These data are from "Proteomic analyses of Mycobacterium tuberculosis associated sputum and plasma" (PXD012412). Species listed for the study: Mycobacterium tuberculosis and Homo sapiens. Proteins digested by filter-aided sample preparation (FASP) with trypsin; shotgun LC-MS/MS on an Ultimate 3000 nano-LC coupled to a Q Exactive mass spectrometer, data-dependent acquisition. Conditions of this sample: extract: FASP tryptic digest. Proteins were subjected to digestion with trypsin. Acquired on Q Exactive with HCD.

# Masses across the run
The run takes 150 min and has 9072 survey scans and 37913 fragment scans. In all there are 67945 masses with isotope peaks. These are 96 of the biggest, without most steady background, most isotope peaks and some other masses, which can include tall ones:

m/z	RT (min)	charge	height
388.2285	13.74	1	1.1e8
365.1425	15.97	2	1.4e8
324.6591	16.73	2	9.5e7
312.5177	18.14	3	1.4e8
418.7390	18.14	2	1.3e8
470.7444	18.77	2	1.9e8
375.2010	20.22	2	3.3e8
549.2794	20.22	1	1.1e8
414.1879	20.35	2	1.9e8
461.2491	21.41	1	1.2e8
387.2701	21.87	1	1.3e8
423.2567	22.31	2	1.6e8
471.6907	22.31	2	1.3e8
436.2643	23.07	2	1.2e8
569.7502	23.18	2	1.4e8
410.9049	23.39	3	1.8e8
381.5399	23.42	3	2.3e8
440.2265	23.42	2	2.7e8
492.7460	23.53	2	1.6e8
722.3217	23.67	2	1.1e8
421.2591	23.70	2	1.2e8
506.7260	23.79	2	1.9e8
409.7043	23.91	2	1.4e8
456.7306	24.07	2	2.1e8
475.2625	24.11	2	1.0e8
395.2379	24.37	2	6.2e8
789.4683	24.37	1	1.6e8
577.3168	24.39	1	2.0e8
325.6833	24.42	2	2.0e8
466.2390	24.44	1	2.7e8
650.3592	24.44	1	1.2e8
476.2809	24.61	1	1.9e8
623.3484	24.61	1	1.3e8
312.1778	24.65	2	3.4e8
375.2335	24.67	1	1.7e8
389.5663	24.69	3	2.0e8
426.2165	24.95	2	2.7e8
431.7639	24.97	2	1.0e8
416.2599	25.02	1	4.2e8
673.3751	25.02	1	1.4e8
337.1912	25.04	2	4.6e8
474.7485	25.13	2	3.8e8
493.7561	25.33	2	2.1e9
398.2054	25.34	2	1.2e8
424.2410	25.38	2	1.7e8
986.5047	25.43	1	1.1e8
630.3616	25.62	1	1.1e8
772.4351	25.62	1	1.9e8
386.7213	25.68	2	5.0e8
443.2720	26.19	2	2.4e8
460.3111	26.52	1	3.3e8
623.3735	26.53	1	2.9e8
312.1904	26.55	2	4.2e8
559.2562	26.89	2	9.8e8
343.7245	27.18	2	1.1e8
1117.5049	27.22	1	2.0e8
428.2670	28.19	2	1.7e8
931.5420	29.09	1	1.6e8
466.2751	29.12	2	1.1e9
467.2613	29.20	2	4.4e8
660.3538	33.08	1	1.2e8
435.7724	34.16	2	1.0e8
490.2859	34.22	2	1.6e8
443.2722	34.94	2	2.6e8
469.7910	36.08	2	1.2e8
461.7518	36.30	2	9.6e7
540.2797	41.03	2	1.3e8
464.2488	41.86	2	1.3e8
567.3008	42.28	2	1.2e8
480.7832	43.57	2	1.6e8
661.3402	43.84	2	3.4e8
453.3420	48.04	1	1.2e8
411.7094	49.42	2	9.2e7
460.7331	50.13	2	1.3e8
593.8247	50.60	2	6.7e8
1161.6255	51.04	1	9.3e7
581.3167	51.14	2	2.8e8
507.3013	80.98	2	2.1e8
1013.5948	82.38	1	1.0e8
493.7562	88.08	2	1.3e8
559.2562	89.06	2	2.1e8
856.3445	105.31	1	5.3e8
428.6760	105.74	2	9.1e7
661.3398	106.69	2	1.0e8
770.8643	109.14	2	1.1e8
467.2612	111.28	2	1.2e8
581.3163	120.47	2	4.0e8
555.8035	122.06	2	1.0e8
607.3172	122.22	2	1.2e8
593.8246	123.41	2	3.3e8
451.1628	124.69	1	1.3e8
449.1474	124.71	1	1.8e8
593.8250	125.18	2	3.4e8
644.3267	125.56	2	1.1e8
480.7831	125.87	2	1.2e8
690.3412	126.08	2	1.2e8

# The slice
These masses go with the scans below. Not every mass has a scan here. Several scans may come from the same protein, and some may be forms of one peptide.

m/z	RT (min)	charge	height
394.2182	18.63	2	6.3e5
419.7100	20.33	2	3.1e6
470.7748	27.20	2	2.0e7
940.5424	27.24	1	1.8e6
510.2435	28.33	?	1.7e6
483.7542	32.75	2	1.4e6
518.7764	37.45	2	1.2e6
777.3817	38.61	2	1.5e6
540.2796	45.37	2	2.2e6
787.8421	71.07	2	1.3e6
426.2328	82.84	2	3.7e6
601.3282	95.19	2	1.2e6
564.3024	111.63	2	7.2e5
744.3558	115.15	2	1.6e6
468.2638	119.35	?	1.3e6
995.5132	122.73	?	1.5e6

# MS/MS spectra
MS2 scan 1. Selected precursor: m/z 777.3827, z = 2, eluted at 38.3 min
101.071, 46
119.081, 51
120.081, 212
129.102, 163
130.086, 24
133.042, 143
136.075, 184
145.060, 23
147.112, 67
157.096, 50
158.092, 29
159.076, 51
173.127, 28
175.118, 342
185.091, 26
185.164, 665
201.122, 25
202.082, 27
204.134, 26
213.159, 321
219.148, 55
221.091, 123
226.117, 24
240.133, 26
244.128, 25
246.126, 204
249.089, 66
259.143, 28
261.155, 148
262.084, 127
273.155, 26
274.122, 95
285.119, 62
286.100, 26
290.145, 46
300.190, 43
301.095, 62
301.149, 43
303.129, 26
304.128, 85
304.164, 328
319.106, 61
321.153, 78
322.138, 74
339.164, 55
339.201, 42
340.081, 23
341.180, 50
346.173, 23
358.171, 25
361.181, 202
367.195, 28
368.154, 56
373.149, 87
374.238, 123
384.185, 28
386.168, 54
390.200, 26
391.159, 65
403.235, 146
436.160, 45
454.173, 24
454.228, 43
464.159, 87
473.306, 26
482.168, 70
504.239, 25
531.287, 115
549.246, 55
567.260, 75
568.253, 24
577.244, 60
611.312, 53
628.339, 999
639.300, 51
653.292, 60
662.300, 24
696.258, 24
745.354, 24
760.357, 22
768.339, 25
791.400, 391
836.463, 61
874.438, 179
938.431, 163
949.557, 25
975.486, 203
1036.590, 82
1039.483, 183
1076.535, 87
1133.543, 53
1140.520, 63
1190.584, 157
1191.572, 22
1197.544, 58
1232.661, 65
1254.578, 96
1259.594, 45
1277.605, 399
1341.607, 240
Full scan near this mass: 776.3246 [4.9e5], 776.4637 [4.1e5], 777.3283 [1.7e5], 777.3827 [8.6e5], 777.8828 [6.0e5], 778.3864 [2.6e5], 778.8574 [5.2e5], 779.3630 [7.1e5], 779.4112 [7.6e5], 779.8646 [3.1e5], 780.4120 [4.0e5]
Peptide call: VLSGGTTM[+15.9949]YPGIADR (near certain, 99%)
Peak labels: 136.075: immonium Y | 145.060: internal SG | 158.092: y1-NH3 | 159.076: internal GT | 173.127: internal LS-CO | 175.118: y1 | 185.164: a2 | 201.122: internal LS | 202.082: internal SGG | 213.159: b2 | 249.089: internal TM[+15.9949] | 290.145: y2 | 300.190: b3 | 303.129: internal SGGT | 339.201: b4-H2O | 361.181: y3 | 454.228: internal PGIAD | 531.287: y5 | 611.312: y6-NH3 | 628.339: y6 | 662.300: y13-H2O++ | 745.354: b8-H2O | 791.400: y7 | 874.438: y8-CH4SO | 938.431: y8 | 975.486: y9-CH4SO | 1039.483: y9 | 1076.535: y10-CH4SO | 1140.520: y10 | 1197.544: y11 | 1254.578: y12 | 1277.605: y13-CH4SO | 1341.607: y13

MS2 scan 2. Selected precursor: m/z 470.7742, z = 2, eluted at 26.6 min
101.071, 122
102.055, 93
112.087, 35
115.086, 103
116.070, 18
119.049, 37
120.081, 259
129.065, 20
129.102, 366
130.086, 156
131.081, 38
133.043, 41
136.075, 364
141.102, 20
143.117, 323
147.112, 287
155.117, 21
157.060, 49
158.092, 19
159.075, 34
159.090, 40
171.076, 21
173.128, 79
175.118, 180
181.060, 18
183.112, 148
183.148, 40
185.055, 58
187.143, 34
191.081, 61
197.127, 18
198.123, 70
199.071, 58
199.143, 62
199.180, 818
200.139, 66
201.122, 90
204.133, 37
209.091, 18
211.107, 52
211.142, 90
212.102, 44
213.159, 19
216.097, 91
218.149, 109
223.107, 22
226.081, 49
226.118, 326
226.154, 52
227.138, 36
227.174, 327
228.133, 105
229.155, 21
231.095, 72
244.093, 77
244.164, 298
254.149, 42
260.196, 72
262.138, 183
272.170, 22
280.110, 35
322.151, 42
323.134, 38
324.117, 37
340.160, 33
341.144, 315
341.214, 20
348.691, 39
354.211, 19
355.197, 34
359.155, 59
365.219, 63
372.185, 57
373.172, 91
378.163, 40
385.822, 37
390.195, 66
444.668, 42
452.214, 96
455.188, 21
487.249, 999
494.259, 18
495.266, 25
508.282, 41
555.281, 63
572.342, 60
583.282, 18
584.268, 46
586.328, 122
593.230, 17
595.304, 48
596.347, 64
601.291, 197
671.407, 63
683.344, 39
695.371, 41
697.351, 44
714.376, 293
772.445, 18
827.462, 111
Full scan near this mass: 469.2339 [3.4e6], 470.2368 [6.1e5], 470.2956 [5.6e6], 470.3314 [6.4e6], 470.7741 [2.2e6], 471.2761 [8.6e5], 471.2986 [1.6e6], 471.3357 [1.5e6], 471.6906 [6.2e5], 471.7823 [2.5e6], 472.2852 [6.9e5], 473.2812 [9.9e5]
Peptide call: ILLNPQDK (near certain, 99%)
Peak labels: 101.071: immonium Q | 129.102: y1-H2O | 130.086: y1-NH3 | 147.112: y1 | 199.180: a2 | 227.174: b2 | 262.138: y2 | 340.160: internal NPQ | 341.144: internal PQD | 341.214: internal LLN | 372.185: y3-H2O | 373.172: y3-NH3 | 390.195: y3 | 455.188: internal NPQD | 487.249: y4 | 583.282: y5-H2O | 584.268: y5-NH3 | 601.291: y5 | 697.351: y6-NH3 | 714.376: y6 | 827.462: y7

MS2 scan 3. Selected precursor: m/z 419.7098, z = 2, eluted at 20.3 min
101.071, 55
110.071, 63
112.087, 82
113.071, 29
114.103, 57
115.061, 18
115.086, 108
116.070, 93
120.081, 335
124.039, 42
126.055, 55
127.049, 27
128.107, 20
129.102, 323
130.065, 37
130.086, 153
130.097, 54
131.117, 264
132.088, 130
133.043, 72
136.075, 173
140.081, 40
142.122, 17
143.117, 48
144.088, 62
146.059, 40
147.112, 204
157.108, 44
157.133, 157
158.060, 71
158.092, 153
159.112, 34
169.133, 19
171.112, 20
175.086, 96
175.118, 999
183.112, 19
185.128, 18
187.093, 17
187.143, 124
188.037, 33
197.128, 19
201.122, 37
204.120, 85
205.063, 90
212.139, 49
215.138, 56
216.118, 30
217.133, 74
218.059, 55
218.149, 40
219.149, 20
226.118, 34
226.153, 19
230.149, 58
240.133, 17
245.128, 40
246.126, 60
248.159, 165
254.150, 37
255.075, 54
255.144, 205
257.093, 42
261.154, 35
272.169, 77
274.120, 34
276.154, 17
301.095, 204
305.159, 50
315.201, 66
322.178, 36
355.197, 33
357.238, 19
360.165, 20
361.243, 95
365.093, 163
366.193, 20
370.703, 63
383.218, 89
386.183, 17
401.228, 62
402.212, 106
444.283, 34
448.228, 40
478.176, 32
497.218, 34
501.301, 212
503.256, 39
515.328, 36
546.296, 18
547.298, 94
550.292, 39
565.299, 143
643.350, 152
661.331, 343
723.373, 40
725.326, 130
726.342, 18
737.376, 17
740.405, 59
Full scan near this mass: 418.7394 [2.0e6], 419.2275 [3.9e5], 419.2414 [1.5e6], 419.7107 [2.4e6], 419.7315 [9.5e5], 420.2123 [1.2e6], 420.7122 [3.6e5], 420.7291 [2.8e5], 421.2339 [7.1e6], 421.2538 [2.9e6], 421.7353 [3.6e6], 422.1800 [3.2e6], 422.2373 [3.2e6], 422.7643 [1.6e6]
Peptide call: LC[+57.0215]GM[+15.9949]LTK (very likely, 90%)
Peak labels: 129.102: y1-H2O | 130.086: y1-NH3 | 133.043: immonium C(cam) | 147.112: y1 | 230.149: y2-H2O | 246.126: a2 | 248.159: y2 | 274.120: b2 | 361.243: y3 | 444.283: y4-CH4SO | 478.176: b4 | 501.301: y5-CH4SO | 565.299: y5 | 661.331: y6-CH4SO | 725.326: y6

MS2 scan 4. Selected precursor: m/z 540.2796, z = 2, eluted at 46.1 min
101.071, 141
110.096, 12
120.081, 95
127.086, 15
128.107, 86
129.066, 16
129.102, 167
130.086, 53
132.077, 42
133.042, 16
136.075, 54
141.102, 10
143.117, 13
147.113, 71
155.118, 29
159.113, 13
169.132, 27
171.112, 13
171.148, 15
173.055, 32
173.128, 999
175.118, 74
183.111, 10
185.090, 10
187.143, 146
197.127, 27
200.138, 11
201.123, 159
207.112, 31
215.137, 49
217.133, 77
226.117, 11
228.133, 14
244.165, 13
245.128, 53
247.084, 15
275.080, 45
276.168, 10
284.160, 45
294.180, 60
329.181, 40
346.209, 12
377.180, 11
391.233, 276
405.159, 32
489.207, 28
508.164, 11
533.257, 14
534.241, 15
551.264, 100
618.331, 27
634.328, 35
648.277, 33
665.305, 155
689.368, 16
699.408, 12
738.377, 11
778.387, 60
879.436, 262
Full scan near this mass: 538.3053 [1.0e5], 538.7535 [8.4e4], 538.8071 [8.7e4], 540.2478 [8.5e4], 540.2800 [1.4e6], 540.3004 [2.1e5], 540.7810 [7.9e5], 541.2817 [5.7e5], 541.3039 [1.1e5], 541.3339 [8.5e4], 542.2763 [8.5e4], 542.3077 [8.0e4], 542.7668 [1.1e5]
Peptide call: TVTINC[+57.0215]PFK (near certain, 99%)
Peak labels: 120.081: immonium F | 129.102: y1-H2O | 130.086: y1-NH3 | 133.042: immonium C(cam) | 147.113: y1 | 173.128: a2 | 183.111: b2-H2O | 187.143: internal TI-CO | 197.127: internal TI-H2O | 200.138: internal IN-CO | 201.123: b2 | 215.137: internal TI | 217.133: internal PF-CO | 228.133: internal IN | 245.128: internal PF | 247.084: internal NC[+57.0215]-CO | 275.080: internal NC[+57.0215] | 276.168: y2-H2O | 284.160: b3-H2O | 294.180: y2 | 329.181: internal TIN | 391.233: y3 | 405.159: internal C[+57.0215]PF | 534.241: y4-NH3 | 551.264: y4 | 648.277: y5-NH3 | 665.305: y5 | 778.387: y6 | 879.436: y7

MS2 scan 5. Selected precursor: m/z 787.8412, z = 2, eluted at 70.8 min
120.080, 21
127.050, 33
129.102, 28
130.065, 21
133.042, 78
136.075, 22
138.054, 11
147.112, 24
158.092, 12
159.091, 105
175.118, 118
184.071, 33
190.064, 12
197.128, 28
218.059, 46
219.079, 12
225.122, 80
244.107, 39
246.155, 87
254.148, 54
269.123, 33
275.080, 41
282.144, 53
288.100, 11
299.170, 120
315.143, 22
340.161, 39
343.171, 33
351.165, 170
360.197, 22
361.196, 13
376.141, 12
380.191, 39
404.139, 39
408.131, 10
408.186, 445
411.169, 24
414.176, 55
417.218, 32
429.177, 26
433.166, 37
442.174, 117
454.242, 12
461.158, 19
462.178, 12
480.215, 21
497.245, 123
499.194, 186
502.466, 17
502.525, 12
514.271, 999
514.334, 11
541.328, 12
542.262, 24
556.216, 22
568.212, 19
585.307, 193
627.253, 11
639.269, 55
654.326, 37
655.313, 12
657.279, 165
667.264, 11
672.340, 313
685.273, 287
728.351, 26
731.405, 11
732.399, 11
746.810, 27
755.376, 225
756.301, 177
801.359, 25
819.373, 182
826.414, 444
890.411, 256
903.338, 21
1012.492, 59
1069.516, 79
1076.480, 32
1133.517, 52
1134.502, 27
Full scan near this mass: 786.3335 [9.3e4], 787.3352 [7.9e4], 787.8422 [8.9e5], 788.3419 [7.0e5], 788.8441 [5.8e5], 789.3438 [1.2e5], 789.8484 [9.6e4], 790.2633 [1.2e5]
Peptide call: [-17.0265]-QLGC[+57.0215]GWAM[+15.9949]SAPGNAR (near certain, 99%)
Peak labels: 133.042: immonium C(cam) | 158.092: y1-NH3 | 159.091: immonium W | 175.118: y1 | 190.064: internal GC[+57.0215]-CO | 197.128: a2 | 218.059: internal GC[+57.0215] | 219.079: internal AM[+15.9949] | 225.122: b2 | 244.107: internal GW | 246.155: y2 | 254.148: a3 | 269.123: internal PGN | 275.080: internal GC[+57.0215]G | 282.144: b3 | 315.143: internal GWA | 340.161: internal APGN | 343.171: y3-NH3 | 360.197: y3 | 404.139: internal C[+57.0215]GW | 414.176: a4 | 417.218: y4 | 442.174: b4 | 461.158: internal GC[+57.0215]GW | 462.178: internal GWAM[+15.9949] | 497.245: y5-NH3 | 499.194: b5 | 514.271: y5 | 585.307: y6 | 654.326: y7-H2O | 655.313: y7-NH3 | 657.279: a6 | 667.264: b6-H2O | 672.340: y7 | 685.273: b6 | 755.376: y8-CH4SO | 801.359: y8-H2O | 819.373: y8 | 826.414: y9-CH4SO | 890.411: y9 | 903.338: b8 | 1012.492: y10-CH4SO | 1069.516: y11-CH4SO | 1076.480: y10 | 1133.517: y11

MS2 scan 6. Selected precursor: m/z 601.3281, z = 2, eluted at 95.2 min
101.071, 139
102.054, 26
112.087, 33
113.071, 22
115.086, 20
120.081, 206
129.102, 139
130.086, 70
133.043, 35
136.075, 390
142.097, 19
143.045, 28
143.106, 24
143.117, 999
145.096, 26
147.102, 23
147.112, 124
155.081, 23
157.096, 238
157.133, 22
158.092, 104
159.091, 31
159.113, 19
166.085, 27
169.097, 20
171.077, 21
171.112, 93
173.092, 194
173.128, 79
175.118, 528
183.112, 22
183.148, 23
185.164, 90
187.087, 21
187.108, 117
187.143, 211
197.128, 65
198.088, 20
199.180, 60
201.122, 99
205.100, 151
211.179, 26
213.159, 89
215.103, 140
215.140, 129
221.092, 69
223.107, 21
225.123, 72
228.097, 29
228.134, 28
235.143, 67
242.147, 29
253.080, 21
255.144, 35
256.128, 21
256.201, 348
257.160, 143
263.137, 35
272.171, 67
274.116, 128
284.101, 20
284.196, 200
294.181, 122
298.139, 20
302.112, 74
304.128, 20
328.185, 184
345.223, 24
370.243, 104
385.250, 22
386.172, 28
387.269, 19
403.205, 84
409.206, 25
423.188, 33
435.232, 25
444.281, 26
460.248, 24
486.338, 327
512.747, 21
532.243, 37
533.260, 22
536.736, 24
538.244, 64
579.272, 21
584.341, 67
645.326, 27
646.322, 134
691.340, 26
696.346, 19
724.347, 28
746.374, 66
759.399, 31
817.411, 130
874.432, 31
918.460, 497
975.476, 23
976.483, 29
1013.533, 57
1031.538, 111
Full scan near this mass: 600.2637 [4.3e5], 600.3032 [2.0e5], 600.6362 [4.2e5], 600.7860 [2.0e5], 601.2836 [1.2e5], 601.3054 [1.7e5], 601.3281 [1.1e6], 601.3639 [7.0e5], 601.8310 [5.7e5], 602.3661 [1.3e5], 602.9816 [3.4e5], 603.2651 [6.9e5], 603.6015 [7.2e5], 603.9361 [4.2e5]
Peptide call: [+57.0215]-ILTATIENNR (very likely, 85%)
Peak labels: 102.054: immonium E | 112.087: immonium R-NH3 | 143.117: a1 | 158.092: y1-NH3 | 171.112: b1 | 175.118: y1 | 256.201: a2 | 284.196: b2 | 385.250: b3 | 386.172: y3-NH3 | 403.205: y3 | 409.206: y7++ | 532.243: y4 | 645.326: y5 | 746.374: y6 | 817.411: y7 | 918.460: y8 | 1013.533: y9-H2O | 1031.538: y9

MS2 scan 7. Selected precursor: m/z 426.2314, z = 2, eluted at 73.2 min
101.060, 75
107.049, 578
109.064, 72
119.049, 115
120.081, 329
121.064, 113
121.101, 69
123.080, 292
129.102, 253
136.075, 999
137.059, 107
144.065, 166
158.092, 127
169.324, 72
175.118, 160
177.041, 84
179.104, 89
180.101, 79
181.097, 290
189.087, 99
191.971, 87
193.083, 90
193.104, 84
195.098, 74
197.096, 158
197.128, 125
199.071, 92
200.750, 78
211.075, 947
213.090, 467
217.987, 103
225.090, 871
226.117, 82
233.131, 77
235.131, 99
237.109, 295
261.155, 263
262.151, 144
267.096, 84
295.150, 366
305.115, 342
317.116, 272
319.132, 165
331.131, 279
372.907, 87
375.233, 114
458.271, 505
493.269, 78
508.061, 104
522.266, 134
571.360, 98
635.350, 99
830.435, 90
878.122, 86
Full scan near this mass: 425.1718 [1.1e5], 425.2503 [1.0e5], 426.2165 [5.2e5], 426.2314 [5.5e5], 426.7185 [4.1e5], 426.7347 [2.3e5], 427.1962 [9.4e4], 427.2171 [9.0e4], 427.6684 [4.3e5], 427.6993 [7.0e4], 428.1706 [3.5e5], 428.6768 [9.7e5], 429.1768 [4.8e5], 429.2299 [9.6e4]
Peptide call: SKSSSLSR (toss-up, 50%)
Peak labels: 158.092: y1-NH3 | 175.118: y1 | 262.151: y2 | 375.233: y3

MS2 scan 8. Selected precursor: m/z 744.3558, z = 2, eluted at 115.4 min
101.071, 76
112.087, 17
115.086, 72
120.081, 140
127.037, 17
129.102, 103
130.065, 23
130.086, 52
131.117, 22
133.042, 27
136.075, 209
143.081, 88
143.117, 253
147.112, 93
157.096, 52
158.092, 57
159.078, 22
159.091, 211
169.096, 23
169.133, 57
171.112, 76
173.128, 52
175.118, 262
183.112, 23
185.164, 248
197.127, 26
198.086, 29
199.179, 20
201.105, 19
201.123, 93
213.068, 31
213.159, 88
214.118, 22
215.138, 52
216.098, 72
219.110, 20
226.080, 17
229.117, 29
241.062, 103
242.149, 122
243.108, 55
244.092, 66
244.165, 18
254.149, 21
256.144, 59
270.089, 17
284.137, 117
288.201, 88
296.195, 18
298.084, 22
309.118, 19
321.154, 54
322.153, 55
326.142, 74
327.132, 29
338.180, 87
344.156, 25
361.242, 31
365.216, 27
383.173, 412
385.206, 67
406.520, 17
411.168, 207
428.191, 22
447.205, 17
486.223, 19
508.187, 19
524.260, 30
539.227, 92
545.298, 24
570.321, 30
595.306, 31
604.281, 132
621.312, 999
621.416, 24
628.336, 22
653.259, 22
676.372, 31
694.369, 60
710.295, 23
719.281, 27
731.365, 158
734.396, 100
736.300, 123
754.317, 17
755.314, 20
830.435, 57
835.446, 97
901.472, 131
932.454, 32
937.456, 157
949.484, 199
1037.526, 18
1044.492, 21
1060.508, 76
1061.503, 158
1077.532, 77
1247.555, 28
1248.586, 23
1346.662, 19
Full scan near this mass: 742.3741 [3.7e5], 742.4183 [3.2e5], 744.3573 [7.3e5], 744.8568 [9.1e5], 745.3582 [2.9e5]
Peptide call: C[+39.9949]PGLQNTIPWYR (likely, 75%)
Peak labels: 101.071: immonium Q | 112.087: immonium R-NH3 | 136.075: immonium Y | 143.117: internal GL-CO | 158.092: y1-NH3 | 159.091: immonium W | 171.112: internal GL | 175.118: y1 | 197.127: internal TI-H2O | 198.086: internal NT-H2O | 213.068: a2 | 215.138: internal TI | 216.098: internal NT | 241.062: b2 | 242.149: internal LQ | 243.108: internal QN | 256.144: internal PW-CO | 270.089: a3 | 284.137: internal PW | 298.084: b3 | 321.154: y2-NH3 | 326.142: internal QNT-H2O | 338.180: y2 | 344.156: internal QNT | 383.173: a4 | 411.168: b4 | 524.260: y3 | 539.227: b5 | 604.281: y4-NH3 | 621.312: y4 | 734.396: y5 | 736.300: b7-H2O | 754.317: b7 | 835.446: y6 | 932.454: y7-NH3 | 949.484: y7 | 1060.508: y8-NH3

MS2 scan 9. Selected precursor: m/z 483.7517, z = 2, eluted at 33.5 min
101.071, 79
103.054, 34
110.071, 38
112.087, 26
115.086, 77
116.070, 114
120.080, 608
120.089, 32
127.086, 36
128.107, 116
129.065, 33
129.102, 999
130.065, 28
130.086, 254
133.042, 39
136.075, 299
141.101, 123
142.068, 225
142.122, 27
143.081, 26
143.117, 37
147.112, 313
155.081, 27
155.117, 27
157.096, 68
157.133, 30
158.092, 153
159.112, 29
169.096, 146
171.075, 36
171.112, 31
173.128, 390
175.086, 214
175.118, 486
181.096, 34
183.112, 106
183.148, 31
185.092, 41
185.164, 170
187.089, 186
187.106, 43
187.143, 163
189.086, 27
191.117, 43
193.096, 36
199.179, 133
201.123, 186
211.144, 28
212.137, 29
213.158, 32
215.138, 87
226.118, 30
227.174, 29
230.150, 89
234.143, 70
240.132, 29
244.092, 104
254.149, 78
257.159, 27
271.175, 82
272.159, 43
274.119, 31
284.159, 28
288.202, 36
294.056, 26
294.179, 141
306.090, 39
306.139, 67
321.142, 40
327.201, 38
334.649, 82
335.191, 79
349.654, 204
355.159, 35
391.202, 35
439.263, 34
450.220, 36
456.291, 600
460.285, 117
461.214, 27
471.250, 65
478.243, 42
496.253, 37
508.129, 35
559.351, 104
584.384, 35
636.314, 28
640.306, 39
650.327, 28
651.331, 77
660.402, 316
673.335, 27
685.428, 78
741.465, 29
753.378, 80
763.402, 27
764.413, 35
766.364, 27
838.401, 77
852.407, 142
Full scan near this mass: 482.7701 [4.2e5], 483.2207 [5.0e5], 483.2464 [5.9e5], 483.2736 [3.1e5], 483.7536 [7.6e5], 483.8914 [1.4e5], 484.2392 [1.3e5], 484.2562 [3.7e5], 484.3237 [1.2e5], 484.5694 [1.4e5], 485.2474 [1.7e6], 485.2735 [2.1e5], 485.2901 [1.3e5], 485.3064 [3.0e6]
Peptide call: unidentified

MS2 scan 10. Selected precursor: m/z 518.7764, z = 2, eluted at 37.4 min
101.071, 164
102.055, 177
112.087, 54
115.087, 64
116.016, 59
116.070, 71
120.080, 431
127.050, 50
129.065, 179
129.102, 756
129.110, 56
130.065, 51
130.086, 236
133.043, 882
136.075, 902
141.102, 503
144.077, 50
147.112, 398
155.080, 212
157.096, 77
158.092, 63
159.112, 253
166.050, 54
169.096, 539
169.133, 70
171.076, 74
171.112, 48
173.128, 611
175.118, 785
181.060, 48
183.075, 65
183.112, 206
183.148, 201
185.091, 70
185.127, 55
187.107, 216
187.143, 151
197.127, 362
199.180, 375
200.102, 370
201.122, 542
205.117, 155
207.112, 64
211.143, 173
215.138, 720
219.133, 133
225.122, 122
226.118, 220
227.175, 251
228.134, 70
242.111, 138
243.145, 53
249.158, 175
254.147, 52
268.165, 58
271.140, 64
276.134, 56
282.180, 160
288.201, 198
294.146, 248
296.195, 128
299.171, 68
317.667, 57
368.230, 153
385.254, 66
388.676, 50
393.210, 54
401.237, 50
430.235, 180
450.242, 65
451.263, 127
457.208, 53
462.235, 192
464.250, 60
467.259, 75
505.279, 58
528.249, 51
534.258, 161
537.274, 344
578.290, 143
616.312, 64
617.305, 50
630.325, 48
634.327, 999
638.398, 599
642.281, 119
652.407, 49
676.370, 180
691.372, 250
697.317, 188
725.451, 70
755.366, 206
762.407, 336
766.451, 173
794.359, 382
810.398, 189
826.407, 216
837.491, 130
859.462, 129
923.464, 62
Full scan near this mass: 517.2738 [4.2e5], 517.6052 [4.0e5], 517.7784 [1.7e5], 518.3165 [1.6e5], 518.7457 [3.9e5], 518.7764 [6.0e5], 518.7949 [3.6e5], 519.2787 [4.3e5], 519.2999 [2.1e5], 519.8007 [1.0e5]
Peptide call: IPALNAYM[+15.9949]K (near certain, 99%)
Peak labels: 129.102: y1-H2O | 130.086: y1-NH3 | 136.075: immonium Y | 147.112: y1 | 183.148: a2 | 211.143: b2 | 276.134: y2-H2O | 282.180: b3 | 294.146: y2 | 393.210: y3-CH4SO | 430.235: y8-CH4SO++ | 457.208: y3 | 462.235: y8++ | 464.250: y4-CH4SO | 528.249: y4 | 578.290: y5-CH4SO | 642.281: y5 | 691.372: y6-CH4SO | 755.366: y6 | 762.407: y7-CH4SO | 826.407: y7 | 859.462: y8-CH4SO | 923.464: y8

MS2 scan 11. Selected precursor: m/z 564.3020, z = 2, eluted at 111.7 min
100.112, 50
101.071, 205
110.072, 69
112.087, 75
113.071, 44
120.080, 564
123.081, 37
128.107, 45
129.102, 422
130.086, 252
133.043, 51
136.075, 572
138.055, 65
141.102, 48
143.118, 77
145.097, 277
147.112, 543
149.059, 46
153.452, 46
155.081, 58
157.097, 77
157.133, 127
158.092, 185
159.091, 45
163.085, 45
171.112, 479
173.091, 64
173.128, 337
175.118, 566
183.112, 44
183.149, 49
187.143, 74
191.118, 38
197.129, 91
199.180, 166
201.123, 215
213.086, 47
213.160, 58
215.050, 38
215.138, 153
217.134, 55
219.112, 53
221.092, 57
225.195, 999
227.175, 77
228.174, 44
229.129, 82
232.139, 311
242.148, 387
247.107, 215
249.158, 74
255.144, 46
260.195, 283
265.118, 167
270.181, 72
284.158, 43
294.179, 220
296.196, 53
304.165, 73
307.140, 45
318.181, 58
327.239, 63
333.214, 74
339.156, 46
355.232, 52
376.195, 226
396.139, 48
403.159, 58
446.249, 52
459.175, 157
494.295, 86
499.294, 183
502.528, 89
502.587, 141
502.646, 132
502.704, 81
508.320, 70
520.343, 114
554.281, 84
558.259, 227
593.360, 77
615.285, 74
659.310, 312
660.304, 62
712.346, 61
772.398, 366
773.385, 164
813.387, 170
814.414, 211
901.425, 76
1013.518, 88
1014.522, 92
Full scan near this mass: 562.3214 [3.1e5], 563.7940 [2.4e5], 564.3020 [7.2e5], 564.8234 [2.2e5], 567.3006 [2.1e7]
Peptide call: no confident match

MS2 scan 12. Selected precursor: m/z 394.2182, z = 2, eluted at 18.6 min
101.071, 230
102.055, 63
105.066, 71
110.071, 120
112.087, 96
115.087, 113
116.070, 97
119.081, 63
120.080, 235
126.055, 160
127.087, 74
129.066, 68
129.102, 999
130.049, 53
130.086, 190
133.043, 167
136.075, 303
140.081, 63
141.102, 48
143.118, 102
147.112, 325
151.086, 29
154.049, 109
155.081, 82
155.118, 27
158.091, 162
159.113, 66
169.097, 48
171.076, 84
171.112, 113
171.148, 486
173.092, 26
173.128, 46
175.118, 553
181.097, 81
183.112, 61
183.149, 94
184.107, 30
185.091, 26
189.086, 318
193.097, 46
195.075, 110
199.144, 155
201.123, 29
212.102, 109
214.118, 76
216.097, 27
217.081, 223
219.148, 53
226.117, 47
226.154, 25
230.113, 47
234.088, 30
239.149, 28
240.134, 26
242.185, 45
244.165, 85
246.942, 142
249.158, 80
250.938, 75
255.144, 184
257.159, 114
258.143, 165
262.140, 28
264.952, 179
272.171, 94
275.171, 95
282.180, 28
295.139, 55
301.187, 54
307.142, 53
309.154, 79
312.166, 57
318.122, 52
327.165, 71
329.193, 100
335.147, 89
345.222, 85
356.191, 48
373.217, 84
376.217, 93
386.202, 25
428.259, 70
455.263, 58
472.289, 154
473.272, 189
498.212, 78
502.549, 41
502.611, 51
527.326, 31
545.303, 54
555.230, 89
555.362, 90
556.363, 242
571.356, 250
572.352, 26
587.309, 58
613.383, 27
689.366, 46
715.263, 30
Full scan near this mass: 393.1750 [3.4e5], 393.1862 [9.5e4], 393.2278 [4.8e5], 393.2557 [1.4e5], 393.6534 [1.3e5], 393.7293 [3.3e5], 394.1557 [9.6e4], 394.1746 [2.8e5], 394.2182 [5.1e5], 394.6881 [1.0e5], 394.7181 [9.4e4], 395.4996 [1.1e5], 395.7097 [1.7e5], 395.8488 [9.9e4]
Peptide call: SEVVTPR (near certain, 99%)
Peak labels: 102.055: immonium E | 112.087: immonium R-NH3 | 158.091: y1-NH3 | 175.118: y1 | 189.086: a2 | 217.081: b2 | 255.144: y2-NH3 | 272.171: y2 | 356.191: y3-NH3 | 373.217: y3 | 455.263: y4-NH3 | 472.289: y4 | 571.356: y5

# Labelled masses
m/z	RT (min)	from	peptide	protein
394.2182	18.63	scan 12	SEVVTPR	CFB
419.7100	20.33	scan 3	LC[+57.0215]GM[+15.9949]LTK	FCGBP
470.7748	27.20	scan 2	ILLNPQDK	PIGR
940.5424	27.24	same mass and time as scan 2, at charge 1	ILLNPQDK	PIGR
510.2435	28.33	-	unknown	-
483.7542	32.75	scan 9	unknown	-
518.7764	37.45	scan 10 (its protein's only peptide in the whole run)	IPALNAYM[+15.9949]K	NCF4 (rests on one peptide)
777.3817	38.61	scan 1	VLSGGTTM[+15.9949]YPGIADR	ACTG1 (or a close relative)
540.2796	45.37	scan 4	TVTINC[+57.0215]PFK	PIGR
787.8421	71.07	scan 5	[-17.0265]-QLGC[+57.0215]GWAM[+15.9949]SAPGNAR	DMBT1
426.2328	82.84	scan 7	SKSSSLSR (only a guess)	-
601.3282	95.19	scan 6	[+57.0215]-ILTATIENNR	KRT13 (or a close relative), a contaminant
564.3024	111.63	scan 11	unknown	-
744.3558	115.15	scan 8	C[+39.9949]PGLQNTIPWYR (uncertain)	FCGBP, if the peptide is right
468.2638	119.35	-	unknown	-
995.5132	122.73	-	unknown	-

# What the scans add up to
- Scans 2 and 4: 2 peptides of Polymeric immunoglobulin receptor (PIGR, P01833). These scans cover residues 147-155 and 297-304 of its 764 residues.